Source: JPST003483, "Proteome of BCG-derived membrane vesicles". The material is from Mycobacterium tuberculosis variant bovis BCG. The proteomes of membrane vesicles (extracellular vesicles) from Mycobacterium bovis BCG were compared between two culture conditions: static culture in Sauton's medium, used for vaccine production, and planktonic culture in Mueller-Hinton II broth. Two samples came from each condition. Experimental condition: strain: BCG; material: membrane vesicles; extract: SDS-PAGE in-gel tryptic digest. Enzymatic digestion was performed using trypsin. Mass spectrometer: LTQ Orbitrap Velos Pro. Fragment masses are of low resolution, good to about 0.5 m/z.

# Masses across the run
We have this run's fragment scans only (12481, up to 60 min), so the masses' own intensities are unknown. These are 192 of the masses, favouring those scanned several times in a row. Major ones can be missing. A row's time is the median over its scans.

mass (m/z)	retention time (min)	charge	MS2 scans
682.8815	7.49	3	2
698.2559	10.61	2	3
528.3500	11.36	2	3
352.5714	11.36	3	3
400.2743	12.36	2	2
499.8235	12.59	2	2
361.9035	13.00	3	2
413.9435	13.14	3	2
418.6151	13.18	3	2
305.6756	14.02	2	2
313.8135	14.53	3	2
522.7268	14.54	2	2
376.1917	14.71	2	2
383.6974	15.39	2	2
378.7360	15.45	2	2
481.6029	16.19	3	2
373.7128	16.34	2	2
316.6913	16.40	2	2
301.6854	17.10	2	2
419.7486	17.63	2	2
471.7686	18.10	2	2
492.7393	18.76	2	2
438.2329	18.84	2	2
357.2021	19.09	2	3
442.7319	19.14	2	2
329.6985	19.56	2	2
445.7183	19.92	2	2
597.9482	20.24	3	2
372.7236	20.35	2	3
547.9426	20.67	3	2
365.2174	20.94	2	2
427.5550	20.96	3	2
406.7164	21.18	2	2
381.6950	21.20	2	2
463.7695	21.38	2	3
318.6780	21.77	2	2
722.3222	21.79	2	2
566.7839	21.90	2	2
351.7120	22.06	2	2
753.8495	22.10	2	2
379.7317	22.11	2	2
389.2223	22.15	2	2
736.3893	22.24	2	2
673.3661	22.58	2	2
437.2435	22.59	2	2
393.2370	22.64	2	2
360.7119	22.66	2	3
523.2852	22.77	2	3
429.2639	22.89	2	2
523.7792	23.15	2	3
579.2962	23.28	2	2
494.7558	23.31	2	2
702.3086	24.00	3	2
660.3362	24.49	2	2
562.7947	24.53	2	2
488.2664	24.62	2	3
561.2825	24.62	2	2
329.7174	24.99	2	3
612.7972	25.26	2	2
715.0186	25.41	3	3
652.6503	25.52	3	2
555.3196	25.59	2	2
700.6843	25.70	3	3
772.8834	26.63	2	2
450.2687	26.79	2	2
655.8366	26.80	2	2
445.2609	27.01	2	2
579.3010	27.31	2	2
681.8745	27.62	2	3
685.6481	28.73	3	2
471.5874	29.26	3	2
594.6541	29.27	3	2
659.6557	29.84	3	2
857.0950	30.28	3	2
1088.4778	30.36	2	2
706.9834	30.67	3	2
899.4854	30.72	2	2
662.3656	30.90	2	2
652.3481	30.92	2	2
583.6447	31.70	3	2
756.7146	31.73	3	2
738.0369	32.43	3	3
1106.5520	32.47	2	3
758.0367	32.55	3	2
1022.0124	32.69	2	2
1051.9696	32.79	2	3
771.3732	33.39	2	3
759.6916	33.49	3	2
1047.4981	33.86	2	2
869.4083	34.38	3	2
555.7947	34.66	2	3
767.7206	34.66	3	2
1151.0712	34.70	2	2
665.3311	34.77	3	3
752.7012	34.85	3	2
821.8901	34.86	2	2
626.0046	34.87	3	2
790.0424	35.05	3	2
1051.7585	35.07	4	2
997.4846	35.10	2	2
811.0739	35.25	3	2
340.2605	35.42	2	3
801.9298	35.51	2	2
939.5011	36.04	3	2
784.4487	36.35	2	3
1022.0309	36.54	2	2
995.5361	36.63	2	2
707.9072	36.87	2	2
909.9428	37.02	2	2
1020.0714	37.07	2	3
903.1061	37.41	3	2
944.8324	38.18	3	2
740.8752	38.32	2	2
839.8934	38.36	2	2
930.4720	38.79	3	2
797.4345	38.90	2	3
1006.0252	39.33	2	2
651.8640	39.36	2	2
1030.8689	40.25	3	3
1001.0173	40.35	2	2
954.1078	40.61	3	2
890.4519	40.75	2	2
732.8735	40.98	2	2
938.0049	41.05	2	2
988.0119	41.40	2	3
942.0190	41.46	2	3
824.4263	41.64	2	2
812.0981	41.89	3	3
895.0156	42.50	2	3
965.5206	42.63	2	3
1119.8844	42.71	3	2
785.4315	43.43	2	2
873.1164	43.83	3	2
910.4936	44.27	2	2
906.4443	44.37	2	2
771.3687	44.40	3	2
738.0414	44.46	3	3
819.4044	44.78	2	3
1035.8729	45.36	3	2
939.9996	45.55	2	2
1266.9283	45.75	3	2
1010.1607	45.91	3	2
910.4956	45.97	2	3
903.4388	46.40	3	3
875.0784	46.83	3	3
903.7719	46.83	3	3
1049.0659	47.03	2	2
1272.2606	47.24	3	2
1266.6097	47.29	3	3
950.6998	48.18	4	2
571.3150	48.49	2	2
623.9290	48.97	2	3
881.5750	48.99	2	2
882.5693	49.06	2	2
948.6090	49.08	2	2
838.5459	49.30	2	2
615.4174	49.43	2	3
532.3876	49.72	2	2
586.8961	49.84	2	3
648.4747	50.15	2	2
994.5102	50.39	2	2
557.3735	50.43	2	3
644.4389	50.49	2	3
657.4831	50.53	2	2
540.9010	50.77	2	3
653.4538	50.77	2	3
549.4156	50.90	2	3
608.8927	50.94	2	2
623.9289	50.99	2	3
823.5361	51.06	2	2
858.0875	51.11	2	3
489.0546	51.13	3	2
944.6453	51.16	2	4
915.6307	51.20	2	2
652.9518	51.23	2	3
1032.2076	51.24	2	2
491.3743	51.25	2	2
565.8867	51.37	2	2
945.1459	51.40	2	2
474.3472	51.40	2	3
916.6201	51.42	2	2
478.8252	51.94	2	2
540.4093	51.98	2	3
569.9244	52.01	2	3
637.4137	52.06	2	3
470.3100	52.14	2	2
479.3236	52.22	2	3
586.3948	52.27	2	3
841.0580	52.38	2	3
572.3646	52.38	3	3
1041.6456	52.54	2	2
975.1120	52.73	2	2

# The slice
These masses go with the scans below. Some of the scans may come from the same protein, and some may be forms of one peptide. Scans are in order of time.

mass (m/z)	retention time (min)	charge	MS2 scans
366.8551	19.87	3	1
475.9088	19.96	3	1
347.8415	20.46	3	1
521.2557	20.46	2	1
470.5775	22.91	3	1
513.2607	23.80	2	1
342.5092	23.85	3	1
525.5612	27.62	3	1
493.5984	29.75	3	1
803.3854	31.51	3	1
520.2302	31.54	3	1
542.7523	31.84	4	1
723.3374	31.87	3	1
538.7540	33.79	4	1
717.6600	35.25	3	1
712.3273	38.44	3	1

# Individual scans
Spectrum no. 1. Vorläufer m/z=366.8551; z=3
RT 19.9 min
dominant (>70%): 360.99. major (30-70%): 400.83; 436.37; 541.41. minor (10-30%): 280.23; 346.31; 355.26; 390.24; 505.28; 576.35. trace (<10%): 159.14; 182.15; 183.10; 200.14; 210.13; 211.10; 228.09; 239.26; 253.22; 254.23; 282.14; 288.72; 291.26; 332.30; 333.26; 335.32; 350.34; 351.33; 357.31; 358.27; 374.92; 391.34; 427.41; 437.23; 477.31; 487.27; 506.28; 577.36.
Identified fragments:
- 360.99: precursor-H2O+++
- 436.37: y8++
- 400.83: y7++
- 390.24: y4
- 355.26: b6++
- 346.31: b6-H2O++
- 505.28: b5-H2O
- 576.35: y5
- 288.72: y5++
- 253.22: b5-H2O++
- 211.10: b2-NH3
- 159.14: immonium W
- 357.31: y6++
- 282.14: b3-NH3
- 391.34: y4 13C
- 333.26: y3
- 577.36: y5 13C
Peptide: QVASHWGGTR
Certainty: 99%

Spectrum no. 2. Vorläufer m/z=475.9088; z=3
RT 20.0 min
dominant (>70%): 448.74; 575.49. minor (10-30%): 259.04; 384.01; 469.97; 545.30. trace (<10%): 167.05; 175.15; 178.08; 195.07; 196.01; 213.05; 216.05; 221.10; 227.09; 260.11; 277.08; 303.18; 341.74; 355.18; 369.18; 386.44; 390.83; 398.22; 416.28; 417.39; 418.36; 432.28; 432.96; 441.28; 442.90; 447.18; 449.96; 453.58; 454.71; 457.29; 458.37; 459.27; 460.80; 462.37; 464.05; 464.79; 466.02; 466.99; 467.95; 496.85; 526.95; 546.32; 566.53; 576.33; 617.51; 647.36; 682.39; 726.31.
Identified fragments:
- 575.49: y9++
- 384.01: y9+++
- 469.97: precursor-H2O+++
- 545.30: y4
- 259.04: b2-H2O
- 462.37: y7++
- 432.28: b7-H2O++
- 416.28: y3
- 341.74: y5++
- 277.08: b2
- 546.32: y4 13C
- 682.39: y5
- 726.31: b6-H2O
- 417.39: y3 13C
Peptide: EM(ox)PEKLHELQR
Certainty: 99%

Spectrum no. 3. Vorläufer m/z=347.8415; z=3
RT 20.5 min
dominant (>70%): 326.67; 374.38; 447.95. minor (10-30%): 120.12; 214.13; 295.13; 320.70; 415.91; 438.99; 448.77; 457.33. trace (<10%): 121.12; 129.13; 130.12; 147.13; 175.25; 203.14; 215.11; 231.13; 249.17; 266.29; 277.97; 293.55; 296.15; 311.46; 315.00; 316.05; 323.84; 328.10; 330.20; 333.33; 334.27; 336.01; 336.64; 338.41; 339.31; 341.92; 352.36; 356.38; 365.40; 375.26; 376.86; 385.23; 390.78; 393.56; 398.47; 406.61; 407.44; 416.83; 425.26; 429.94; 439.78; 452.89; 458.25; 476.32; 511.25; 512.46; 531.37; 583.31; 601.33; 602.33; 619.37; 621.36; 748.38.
Identified fragments:
- 374.38: y6++
- 447.95: y7++
- 120.12: immonium F
- 295.13: b2
- 266.29: y4++
- 365.40: y6-H2O++
- 147.13: y1
- 130.12: y1-NH3
- 323.84: y5++
- 129.13: y1-H2O
- 334.27: b5++
Peptide: FM(ox)TDRLDK
Certainty: 99%

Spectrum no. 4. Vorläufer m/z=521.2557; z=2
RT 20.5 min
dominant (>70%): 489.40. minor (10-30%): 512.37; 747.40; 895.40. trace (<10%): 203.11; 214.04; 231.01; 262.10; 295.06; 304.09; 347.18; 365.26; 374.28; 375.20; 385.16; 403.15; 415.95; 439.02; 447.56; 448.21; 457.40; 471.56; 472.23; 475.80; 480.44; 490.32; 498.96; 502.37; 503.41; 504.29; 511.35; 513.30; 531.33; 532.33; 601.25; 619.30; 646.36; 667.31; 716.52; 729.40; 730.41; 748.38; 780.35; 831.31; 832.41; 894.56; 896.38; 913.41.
Identified fragments:
- 512.37: precursor-H2O++
- 747.40: y6
- 895.40: b7
- 531.33: y4
- 748.38: y6 13C
- 896.38: b7 13C
- 295.06: b2
- 729.40: y6-H2O
- 375.20: y3
- 780.35: b6
- 646.36: y5
- 262.10: y2
- 532.33: y4 13C
- 667.31: b5
Peptide: FM(ox)TDRLDK
Certainty: 99%

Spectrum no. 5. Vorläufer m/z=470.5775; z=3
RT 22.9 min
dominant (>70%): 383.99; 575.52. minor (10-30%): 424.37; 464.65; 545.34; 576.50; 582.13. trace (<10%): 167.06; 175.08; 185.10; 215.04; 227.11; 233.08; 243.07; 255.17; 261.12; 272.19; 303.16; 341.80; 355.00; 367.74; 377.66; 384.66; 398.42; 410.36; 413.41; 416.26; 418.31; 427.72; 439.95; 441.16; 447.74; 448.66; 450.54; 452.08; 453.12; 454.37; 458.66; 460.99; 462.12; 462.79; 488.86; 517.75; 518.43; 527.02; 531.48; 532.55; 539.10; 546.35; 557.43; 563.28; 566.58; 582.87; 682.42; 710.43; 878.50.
Relative to scan 2, this peptide measures about 15.99 Da lighter. Recurring here: scan 2's y3, y4, y5++, y9++ and y9+++. Shifted by that mass: scan 2's b2 to 261.12.
Identified fragments:
- 575.52: y9++
- 383.99: y9+++
- 464.65: precursor-H2O+++
- 545.34: y4
- 424.37: b7-H2O++
- 527.02: y8++
- 233.08: a2
- 416.26: y3
- 341.80: y5++
- 243.07: b2-H2O
- 261.12: b2
- 546.35: y4 13C
- 303.16: y2
- 175.08: y1
Peptide: EMPEKLHELQR
Certainty: 99%

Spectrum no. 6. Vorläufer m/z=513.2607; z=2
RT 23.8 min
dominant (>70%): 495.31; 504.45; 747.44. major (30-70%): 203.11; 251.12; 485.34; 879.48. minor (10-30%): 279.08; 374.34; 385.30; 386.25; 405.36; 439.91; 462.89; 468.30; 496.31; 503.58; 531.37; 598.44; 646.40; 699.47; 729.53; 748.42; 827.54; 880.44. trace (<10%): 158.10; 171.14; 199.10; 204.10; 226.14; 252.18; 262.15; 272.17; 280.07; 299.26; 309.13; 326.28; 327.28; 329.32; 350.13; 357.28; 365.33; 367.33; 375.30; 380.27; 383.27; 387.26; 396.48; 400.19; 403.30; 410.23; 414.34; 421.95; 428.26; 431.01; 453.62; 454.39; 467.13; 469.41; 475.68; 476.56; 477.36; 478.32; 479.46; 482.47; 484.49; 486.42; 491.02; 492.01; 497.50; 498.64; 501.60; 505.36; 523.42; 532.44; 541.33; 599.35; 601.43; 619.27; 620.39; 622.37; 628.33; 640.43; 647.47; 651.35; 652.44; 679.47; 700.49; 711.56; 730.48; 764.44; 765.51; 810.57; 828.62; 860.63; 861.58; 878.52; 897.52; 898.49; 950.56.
Against scan 4, the neutral mass is about 15.99 Da lighter. The peaks in common include that scan's y2, y3, y4, y5 and y6. Shifted by that mass: scan 4's b2 to 279.08, b5 to 651.35, b6 to 764.44, b7 to 879.48.
Identified fragments:
- 495.31: b4
- 747.44: y6
- 504.45: precursor-H2O++
- 879.48: b7
- 251.12: a2
- 748.42: y6 13C
- 531.37: y4
- 439.91: y7++
- 729.53: y6-H2O
- 496.31: b4 13C
- 880.44: b7 13C
- 279.08: b2
- 646.40: y5
- 374.34: y6++
- 764.44: b6
- 878.52: y7
- 262.15: y2
- 532.44: y4 13C
- 651.35: b5
- 357.28: y3-H2O
- 380.27: b3
- 647.47: y5 13C
- 652.44: b5 13C
- 375.30: y3
- 765.51: b6 13C
Peptide: FMTDRLDK
Certainty: 99%

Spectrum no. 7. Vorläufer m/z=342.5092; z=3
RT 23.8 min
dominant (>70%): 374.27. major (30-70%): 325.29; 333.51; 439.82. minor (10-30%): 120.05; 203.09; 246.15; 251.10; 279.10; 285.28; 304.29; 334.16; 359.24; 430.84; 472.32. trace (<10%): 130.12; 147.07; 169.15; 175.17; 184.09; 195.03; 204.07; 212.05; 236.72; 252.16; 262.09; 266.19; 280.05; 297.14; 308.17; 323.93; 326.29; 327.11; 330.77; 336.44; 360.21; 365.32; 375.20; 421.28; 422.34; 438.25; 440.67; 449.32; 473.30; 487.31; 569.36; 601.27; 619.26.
Same neutral mass as scan 6, in a different charge state and at about the same time. Shared peaks include that scan's b2, y6++ and y7++.
Identified fragments:
- 374.27: y6++
- 439.82: y7++
- 251.10: a2
- 430.84: y7-H2O++
- 120.05: immonium F
- 279.10: b2
- 323.93: y5++
- 365.32: y6-H2O++
- 266.19: y4++
Peptide: FMTDRLDK
Certainty: 99%

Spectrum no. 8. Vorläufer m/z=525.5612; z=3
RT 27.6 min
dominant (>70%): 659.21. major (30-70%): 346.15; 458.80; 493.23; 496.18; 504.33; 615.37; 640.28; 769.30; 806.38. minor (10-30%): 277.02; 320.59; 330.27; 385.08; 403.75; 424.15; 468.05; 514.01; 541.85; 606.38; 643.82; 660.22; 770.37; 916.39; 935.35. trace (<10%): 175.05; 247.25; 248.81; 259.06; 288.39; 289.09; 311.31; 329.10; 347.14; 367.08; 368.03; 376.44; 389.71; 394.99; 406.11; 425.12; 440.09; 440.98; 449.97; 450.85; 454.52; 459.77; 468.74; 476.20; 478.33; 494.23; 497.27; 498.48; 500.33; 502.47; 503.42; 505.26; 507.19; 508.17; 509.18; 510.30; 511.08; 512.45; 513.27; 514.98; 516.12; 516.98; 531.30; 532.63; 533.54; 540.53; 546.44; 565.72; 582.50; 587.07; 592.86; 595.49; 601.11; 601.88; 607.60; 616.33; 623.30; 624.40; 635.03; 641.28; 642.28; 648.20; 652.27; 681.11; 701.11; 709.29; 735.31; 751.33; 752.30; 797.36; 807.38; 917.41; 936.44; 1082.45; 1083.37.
Identified fragments:
- 659.21: b5
- 493.23: y4
- 769.30: y6
- 346.15: y3
- 640.28: y5
- 615.37: b9++
- 458.80: y7++
- 496.18: b4
- 806.38: b6
- 403.75: b6++
- 541.85: b8++
- 660.22: b5 13C
- 385.08: y6++
- 935.35: b7
- 606.38: b9-H2O++
- 320.59: y5++
- 643.82: b10++
- 770.37: y6 13C
- 916.39: y7
- 330.27: b5++
- 494.23: y4 13C
- 540.53: y8++
- 751.33: y6-H2O
- 807.38: b6 13C
- 497.27: b4 13C
- 289.09: y2
- 1082.45: b8
- 936.44: b7 13C
- 1083.37: b8 13C
- 476.20: y4-NH3
- 917.41: y7 13C
- 329.10: y3-NH3
- 368.03: b3
- 175.05: y1
Peptide: HETQYFEM(ox)FGNR
Certainty: 99%

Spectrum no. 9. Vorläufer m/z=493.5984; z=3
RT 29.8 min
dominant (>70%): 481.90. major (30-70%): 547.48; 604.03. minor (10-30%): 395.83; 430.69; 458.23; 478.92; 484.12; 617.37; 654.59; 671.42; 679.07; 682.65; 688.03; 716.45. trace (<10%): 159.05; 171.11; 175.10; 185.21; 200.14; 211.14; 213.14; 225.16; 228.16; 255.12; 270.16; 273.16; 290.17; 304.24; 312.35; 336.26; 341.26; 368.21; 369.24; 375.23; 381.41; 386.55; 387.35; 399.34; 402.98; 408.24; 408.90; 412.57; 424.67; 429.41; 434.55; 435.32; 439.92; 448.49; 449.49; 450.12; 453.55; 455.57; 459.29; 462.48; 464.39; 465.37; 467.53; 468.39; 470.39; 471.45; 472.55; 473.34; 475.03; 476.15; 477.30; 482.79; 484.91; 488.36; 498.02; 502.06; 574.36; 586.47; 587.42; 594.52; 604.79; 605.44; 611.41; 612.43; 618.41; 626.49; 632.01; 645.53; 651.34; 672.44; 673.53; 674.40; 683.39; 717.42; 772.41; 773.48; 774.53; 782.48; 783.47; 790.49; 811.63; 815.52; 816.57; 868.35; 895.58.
Identified fragments:
- 604.03: y11++
- 547.48: y10++
- 654.59: y12++
- 671.42: y7
- 395.83: b7-H2O++
- 682.65: y13++
- 672.44: y7 13C
- 273.16: b3
- 368.21: b4-H2O
- 574.36: y6
- 255.12: b3-H2O
- 159.05: immonium W
Peptide: NGTIVHWPN(deam)GIAAK
Certainty: 95%

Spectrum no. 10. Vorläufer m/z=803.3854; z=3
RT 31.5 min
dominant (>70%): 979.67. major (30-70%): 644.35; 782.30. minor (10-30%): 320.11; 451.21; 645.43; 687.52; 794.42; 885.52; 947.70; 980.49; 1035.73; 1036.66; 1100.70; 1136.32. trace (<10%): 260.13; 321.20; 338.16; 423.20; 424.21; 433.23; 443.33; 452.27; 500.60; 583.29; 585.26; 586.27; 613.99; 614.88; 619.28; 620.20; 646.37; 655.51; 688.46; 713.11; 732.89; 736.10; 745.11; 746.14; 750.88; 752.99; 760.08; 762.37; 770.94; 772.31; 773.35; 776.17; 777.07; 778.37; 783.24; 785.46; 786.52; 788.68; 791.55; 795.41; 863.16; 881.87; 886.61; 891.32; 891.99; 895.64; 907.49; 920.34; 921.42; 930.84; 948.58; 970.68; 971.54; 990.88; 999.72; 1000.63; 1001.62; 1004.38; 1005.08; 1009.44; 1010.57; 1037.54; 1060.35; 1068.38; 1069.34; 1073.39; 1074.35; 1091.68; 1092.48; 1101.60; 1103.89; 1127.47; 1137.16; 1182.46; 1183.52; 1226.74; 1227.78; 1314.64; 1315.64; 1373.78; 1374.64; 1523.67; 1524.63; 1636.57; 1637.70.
Identified fragments:
- 979.67: y16++
- 644.35: y5
- 1100.70: y18++
- 451.21: b4
- 1035.73: y17++
- 687.52: y11++
- 1136.32: y19++
- 320.11: b3-H2O
- 885.52: y7
- 645.43: y5 13C
- 745.11: y12++
- 1091.68: y18-H2O++
- 613.99: y10++
- 338.16: b3
- 772.31: y6
- 895.64: y14++
- 1226.74: y10
- 1182.46: b10
- 886.61: y7 13C
- 423.20: a4
- 773.35: y6 13C
- 1524.63: b13 13C
- 1183.52: b10 13C
- 1523.67: b13
- 920.34: b8
- 452.27: b4 13C
- 1636.57: b14
- 1227.78: y10 13C
- 1000.63: y8
- 1637.70: b14 13C
- 921.42: b8 13C
Peptide: HAEIPAWDDM(ox)PEDLKPVLC(cam)R
Certainty: 99%

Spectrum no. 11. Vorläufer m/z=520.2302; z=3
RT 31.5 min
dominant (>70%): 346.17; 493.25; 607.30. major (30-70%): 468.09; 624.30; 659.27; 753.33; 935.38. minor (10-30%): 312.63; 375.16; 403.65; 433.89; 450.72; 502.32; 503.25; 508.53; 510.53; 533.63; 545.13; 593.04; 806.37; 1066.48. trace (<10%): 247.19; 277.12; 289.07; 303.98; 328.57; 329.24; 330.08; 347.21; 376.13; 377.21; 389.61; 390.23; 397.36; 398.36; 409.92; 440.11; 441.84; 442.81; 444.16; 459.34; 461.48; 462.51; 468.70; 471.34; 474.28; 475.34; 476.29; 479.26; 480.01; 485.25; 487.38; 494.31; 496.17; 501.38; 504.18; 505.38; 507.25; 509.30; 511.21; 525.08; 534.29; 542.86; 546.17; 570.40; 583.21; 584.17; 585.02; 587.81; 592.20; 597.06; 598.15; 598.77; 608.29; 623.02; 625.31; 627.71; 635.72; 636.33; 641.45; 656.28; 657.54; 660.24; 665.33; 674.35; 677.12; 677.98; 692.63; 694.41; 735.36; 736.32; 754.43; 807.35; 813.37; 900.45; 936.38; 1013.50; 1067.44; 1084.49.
Compared with scan 8, this peptide measures about 15.99 Da lighter. The peaks in common include scan 8's b4, b5, b6, b6++, b7, y2, y3 and y4. Shifted by that mass, divided by the ion's charge: scan 8's b8 to 1066.48, b8++ to 533.63, b9++ to 607.30, y5 to 624.30, y5++ to 312.63.
Identified fragments:
- 607.30: b9++
- 493.25: y4
- 346.17: y3
- 624.30: y5
- 659.27: b5
- 935.38: b7
- 753.33: y6
- 468.09: b7++
- 403.65: b6++
- 533.63: b8++
- 806.37: b6
- 1066.48: b8
- 450.72: y7++
- 312.63: y5++
- 496.17: b4
- 494.31: y4 13C
- 936.38: b7 13C
- 377.21: y6++
- 660.24: b5 13C
- 625.31: y5 13C
- 1067.44: b8 13C
- 289.07: y2
- 807.35: b6 13C
- 754.43: y6 13C
- 900.45: y7
Peptide: HETQYFEMFGNR
Certainty: 99%

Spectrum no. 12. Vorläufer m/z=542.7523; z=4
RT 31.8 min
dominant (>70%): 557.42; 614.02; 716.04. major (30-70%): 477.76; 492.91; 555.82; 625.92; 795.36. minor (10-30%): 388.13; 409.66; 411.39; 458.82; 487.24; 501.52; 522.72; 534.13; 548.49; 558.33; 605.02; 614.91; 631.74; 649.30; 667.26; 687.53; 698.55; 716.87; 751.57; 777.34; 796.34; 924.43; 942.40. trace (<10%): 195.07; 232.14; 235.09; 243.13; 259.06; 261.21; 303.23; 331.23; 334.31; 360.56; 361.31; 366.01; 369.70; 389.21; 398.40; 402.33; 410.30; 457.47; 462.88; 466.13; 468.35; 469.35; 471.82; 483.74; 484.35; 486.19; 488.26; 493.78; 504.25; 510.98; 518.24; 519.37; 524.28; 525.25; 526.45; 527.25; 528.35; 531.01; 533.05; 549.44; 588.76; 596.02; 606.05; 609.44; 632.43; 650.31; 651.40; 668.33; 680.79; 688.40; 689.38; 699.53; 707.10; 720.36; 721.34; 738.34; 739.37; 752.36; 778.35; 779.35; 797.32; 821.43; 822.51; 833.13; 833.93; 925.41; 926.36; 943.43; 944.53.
Identified fragments:
- 614.02: y10++
- 557.42: y9++
- 716.04: y12++
- 492.91: y8++
- 477.76: y12+++
- 555.82: y14+++
- 795.36: b7
- 501.52: y13+++
- 751.57: y13++
- 409.66: y10+++
- 458.82: y11+++
- 687.53: y11++
- 942.40: b8
- 777.34: b7-H2O
- 631.74: y16+++
- 667.26: b5
- 924.43: b8-H2O
- 487.24: b4-NH3
- 411.39: y7++
- 796.34: b7 13C
- 649.30: b5-H2O
- 388.13: b3-NH3
- 588.76: y15+++
- 943.43: b8 13C
- 738.34: b6
- 720.36: y6
- 833.13: y14++
- 668.33: b5 13C
- 468.35: y4
- 504.25: b4
- 389.21: b3-NH3 13C
- 331.23: y3
- 232.14: y2
- 821.43: y7
- 469.35: y4 13C
- 488.26: b4-NH3 13C
- 739.37: b6 13C
Peptide: QM(ox)EVYAGFLEYTDHHVGR
Certainty: 99%

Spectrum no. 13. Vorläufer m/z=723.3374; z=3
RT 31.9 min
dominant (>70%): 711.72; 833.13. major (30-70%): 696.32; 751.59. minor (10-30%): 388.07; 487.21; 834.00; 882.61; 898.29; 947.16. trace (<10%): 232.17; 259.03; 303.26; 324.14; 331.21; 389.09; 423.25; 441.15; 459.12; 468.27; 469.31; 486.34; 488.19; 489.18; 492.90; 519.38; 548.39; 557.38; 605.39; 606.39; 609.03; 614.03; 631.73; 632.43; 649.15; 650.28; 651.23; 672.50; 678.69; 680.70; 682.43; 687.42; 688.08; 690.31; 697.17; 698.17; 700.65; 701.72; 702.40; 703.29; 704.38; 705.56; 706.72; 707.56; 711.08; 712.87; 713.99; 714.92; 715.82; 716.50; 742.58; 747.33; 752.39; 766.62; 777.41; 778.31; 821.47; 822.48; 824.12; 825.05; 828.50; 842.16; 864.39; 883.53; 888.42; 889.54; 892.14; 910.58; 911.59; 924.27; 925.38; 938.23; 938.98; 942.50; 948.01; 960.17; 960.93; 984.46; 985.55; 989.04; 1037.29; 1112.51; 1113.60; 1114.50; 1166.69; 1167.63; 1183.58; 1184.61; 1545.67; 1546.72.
Same neutral mass as scan 12, at another charge and at about the same time. Recurring here: scan 12's y4, y7, y8++, y9++, y10++, y11++, y13++ and y14++.
Identified fragments:
- 833.13: y14++
- 751.59: y13++
- 947.16: y16++
- 882.61: y15++
- 487.21: b4-NH3
- 388.07: b3-NH3
- 650.28: b5-NH3
- 910.58: b15-H2O++
- 614.03: y10++
- 492.90: y8++
- 605.39: y5
- 259.03: b2-NH3
- 468.27: y4
- 984.46: y8
- 303.26: y5++
- 557.38: y9++
- 821.47: y7
- 1113.60: y9
- 687.42: y11++
- 331.21: y3
- 1545.67: b13-H2O
- 777.41: b7-H2O
- 488.19: b4-NH3 13C
- 822.48: y7 13C
- 606.39: y5 13C
- 702.40: y6-H2O
- 985.55: y8 13C
- 651.23: b5-NH3 13C
- 1114.50: y9 13C
- 389.09: b3-NH3 13C
- 778.31: b7-H2O 13C
Peptide: QM(ox)EVYAGFLEYTDHHVGR
Certainty: 99%

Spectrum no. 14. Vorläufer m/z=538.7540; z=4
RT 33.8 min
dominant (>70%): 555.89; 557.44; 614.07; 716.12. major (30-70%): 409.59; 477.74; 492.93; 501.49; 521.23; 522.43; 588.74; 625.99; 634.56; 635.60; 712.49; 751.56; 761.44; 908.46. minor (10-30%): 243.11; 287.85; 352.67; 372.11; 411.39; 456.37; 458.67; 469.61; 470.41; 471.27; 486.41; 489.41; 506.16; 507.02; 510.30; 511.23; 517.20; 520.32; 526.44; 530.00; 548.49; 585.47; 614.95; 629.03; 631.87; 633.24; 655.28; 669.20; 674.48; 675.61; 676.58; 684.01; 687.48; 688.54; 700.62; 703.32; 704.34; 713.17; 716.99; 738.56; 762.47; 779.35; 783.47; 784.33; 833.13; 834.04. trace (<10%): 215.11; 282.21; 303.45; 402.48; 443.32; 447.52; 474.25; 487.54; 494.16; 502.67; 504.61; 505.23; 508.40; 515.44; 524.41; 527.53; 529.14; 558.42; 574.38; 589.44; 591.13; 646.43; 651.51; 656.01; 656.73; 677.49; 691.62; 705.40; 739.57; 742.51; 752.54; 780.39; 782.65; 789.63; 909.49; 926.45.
Against scan 12, this peptide measures about 15.99 Da lighter. The peaks in common include that scan's y11++, y12++, y12+++, y13++, y13+++, y14++, y14+++ and y15+++. Moved by the same mass: scan 12's b7 to 779.35, b8 to 926.45.
Identified fragments:
- 555.89: y14+++
- 557.44: y9++
- 614.07: y10++
- 716.12: y12++
- 492.93: y8++
- 501.49: y13+++
- 477.74: y12+++
- 588.74: y15+++
- 409.59: y10+++
- 751.56: y13++
- 833.13: y14++
- 633.24: b5-H2O
- 520.32: b9++
- 687.48: y11++
- 372.11: b3-NH3 or y9+++
- 779.35: b7
- 926.45: b8
- 303.45: y5++
- 742.51: y13-H2O++
Peptide: QMEVYAGFLEYTDHHVGR
Certainty: 99%

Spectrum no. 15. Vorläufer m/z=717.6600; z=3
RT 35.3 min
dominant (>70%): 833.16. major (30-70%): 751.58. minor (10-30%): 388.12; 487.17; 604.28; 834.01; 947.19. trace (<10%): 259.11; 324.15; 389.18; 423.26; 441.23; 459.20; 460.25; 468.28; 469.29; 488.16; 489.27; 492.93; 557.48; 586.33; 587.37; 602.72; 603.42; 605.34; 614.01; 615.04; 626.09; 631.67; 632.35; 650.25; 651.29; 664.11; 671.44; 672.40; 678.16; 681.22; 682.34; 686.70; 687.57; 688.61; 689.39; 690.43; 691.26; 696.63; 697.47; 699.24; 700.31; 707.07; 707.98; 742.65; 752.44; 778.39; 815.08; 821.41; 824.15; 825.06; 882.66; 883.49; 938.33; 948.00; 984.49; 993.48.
Against scan 12, the neutral mass is about 17.02 Da lighter. The peaks in common include scan 12's y9++, y10++, y11++, y13++ and y14++. Shifted by that mass: scan 12's b4 to 487.17, b5 to 650.25.
Identified fragments:
- 833.16: y14++
- 751.58: y13++
- 487.17: b4
- 388.12: b3
- 947.19: y16++
- 882.66: y15++
- 650.25: b5
- 614.01: y10++
- 459.20: a4
- 259.11: b2
- 488.16: b4 13C
- 687.57: y11++
- 389.18: b3 13C
- 557.48: y9++
- 651.29: b5 13C
Peptide: (pyro)-QM(ox)EVYAGFLEYTDHHVGR
Certainty: 99%

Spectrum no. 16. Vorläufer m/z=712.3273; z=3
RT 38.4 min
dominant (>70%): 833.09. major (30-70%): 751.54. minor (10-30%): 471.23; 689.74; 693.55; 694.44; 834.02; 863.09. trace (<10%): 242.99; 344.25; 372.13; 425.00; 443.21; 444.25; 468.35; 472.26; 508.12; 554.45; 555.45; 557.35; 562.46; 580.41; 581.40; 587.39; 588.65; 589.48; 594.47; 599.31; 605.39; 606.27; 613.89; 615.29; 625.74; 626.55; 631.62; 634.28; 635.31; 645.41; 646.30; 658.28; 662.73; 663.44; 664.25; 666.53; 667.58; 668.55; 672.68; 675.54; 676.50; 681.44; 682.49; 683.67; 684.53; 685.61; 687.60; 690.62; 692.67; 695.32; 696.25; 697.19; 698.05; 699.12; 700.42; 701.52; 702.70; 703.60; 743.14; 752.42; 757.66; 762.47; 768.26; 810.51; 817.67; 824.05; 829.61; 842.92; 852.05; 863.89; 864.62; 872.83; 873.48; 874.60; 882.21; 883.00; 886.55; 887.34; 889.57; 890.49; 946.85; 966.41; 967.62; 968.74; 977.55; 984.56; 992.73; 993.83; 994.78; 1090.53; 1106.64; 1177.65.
Compared with scan 15, the neutral mass is about 16.00 Da lighter. Recurring here: that scan's y9++, y10++, y13++ and y14++. Shifted by that mass: that scan's b3 to 372.13, b4 to 471.23, b5 to 634.28.
Identified fragments:
- 833.09: y14++
- 751.54: y13++
- 471.23: b4
- 634.28: b5
- 372.13: b3
- 613.89: y10++
- 605.39: y5
- 635.31: b5 13C
- 472.26: b4 13C
- 984.56: y8
- 557.35: y9++
- 762.47: b7
Peptide: (pyro)-QMEVYAGFLEYTDHHVGR
Certainty: 99%

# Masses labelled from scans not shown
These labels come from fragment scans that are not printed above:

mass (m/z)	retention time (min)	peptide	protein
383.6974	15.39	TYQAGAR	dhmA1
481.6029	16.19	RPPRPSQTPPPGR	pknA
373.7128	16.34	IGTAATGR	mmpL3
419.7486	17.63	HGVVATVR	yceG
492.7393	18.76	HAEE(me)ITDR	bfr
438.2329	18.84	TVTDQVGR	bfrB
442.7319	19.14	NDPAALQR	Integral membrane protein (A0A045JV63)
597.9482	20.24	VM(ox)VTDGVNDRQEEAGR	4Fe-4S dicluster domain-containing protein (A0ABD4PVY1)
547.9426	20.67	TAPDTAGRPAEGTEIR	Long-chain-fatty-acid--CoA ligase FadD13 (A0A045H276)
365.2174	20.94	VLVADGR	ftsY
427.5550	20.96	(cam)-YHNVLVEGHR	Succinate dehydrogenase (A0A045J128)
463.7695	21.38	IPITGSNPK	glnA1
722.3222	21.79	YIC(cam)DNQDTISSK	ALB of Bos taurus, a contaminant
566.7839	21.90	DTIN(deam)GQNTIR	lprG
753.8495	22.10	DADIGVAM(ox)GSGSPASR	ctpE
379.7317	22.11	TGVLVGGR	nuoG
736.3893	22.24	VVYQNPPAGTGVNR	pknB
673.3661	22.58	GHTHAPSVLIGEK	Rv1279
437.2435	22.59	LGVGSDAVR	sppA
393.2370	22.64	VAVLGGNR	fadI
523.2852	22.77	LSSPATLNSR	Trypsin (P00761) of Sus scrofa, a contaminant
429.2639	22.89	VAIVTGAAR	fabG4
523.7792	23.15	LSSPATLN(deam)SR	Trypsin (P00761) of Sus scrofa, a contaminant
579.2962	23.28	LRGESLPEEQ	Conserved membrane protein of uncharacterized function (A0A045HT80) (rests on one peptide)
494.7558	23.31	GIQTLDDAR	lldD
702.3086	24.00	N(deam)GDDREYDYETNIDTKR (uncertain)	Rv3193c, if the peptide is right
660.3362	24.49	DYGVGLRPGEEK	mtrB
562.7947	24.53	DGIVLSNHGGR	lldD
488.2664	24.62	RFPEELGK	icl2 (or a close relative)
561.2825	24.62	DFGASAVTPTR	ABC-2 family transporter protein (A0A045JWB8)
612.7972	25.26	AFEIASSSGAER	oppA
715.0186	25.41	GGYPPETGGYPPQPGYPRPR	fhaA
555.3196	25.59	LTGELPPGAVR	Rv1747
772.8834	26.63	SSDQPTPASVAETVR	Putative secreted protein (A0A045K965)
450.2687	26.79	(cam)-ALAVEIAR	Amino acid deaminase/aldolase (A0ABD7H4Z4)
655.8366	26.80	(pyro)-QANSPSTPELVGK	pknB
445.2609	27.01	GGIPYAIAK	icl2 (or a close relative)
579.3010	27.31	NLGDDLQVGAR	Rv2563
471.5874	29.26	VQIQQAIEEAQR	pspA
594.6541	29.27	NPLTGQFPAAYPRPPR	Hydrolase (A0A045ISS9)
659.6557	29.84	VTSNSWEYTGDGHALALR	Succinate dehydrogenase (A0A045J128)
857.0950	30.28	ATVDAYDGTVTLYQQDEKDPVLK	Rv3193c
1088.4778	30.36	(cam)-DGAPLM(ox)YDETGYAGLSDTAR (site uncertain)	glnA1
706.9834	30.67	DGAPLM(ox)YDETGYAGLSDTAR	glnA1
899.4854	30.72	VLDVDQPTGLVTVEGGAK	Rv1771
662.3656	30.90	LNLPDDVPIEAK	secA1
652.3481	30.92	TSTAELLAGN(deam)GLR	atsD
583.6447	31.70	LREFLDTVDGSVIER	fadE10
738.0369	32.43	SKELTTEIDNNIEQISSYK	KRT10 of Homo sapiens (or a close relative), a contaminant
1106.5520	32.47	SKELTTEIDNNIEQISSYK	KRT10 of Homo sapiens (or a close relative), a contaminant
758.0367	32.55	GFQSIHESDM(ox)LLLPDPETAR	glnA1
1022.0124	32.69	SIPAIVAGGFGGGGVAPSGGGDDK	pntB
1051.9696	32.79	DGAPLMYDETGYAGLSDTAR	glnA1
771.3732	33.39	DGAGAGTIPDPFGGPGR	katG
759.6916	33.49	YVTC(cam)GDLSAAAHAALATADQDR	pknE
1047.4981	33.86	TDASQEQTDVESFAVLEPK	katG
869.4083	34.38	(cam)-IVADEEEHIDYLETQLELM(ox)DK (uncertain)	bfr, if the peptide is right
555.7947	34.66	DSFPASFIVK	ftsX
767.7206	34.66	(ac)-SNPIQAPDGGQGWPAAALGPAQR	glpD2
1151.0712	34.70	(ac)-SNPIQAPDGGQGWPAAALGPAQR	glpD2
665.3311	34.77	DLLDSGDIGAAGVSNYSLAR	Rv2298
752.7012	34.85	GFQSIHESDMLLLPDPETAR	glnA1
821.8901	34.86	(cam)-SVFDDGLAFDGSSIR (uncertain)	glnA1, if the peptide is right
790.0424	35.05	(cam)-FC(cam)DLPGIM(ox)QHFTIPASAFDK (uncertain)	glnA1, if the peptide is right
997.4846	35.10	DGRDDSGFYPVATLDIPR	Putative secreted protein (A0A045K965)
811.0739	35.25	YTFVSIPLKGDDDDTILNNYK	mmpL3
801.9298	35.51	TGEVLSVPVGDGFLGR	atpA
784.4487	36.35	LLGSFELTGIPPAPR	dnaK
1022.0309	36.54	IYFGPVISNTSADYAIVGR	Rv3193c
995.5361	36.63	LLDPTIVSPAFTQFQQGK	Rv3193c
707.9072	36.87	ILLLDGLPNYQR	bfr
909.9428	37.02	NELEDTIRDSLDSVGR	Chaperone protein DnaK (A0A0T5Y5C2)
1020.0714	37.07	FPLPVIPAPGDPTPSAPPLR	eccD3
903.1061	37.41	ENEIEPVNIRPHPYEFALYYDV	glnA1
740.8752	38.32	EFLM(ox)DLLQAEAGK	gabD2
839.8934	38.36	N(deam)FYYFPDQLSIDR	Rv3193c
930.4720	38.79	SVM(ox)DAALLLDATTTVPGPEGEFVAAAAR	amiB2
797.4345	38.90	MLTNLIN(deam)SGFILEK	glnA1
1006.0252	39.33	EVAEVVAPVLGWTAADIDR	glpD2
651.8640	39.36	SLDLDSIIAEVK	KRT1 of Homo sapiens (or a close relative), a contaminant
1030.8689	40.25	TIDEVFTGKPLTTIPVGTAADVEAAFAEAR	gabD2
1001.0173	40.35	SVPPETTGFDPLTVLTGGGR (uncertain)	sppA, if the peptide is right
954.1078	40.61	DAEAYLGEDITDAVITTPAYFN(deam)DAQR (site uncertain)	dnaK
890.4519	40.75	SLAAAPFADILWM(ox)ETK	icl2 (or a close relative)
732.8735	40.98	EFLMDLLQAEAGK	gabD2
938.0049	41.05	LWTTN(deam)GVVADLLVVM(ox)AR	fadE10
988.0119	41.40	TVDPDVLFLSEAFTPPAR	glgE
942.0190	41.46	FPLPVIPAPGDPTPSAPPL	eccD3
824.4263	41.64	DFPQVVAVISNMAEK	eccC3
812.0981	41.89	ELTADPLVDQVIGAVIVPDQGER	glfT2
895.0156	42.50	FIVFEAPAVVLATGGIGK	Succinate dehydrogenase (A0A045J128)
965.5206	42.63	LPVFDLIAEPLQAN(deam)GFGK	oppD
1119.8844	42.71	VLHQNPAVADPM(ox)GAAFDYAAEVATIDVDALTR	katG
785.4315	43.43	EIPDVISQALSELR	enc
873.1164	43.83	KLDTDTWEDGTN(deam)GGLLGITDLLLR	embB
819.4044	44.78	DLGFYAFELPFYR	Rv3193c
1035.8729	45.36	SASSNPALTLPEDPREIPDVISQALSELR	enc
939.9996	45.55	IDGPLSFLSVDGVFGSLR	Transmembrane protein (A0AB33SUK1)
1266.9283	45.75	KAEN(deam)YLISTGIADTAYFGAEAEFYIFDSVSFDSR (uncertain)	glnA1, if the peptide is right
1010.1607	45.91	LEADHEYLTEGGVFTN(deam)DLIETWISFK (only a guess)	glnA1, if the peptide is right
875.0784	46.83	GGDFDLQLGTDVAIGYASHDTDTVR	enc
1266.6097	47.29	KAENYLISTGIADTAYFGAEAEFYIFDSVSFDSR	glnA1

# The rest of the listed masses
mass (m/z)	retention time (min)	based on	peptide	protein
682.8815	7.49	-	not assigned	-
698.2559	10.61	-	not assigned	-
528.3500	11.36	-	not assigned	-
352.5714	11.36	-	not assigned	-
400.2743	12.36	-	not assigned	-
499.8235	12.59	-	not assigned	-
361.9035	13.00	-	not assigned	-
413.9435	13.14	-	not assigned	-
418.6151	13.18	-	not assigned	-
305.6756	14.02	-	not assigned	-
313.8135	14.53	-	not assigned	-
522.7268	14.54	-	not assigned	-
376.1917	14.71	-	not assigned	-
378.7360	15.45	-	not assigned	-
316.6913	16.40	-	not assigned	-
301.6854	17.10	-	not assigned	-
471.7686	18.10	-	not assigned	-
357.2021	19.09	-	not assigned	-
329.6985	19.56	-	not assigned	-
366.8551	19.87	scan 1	QVASHWGGTR	atsD
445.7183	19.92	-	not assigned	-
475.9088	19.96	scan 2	EM(ox)PEKLHELQR	atsD
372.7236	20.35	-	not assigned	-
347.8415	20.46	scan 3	FM(ox)TDRLDK	atsD
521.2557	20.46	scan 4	FM(ox)TDRLDK	atsD
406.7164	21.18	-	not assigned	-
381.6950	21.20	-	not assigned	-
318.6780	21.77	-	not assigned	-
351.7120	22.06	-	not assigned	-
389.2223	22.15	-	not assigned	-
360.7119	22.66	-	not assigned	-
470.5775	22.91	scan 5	EMPEKLHELQR	atsD
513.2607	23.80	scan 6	FMTDRLDK	atsD
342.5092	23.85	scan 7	FMTDRLDK	atsD
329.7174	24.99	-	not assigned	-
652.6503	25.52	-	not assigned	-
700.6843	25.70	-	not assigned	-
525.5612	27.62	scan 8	HETQYFEM(ox)FGNR	atsD
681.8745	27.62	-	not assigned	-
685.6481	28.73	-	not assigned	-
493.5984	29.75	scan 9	NGTIVHWPN(deam)GIAAK	atsD
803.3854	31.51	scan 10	HAEIPAWDDM(ox)PEDLKPVLC(cam)R	atsD
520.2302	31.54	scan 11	HETQYFEMFGNR	atsD
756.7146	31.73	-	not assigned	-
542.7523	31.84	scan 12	QM(ox)EVYAGFLEYTDHHVGR	atsD
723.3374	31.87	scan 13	QM(ox)EVYAGFLEYTDHHVGR	atsD
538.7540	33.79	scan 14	QMEVYAGFLEYTDHHVGR	atsD
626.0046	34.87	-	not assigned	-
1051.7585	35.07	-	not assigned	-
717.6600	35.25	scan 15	(pyro)-QM(ox)EVYAGFLEYTDHHVGR	atsD
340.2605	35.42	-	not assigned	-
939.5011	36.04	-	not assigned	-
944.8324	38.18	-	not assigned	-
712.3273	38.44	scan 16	(pyro)-QMEVYAGFLEYTDHHVGR	atsD
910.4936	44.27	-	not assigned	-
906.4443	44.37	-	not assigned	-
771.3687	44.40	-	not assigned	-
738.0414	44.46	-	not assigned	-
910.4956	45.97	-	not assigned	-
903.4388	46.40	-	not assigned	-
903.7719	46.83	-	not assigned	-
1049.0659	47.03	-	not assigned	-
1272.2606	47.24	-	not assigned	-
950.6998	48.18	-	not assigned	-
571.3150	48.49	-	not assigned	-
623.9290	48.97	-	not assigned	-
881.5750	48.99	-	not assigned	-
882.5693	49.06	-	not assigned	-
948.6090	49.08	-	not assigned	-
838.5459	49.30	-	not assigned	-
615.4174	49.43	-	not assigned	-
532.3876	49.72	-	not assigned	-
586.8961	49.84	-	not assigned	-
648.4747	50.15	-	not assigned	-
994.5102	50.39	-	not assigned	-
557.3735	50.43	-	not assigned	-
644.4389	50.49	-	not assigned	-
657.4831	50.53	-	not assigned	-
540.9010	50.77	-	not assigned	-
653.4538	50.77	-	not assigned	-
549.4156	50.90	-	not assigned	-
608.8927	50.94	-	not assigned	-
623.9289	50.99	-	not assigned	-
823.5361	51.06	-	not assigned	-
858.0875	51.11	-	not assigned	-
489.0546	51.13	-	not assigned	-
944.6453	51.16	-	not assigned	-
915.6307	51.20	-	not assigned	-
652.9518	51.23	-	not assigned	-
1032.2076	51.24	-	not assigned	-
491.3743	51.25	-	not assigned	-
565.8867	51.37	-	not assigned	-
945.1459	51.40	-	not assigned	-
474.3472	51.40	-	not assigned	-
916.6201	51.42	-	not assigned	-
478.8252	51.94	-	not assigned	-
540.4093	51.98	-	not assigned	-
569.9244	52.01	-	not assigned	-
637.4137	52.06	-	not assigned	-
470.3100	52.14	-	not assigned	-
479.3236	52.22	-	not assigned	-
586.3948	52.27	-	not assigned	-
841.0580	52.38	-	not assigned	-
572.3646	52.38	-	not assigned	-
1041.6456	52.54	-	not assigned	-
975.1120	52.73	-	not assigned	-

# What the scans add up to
- Scans 1, 2, 3, 4, 5, 6, 7, 8, 9, 10, 11, 12, 13, 14, 15 and 16: 7 peptides of Possible arylsulfatase AtsD (Aryl-sulfate sulphohydrolase) (Arylsulphatase) (atsD, I6XVW9). These scans cover residues 291-328, 380-387, 414-437, 492-503 and 553-563 of its 787 residues.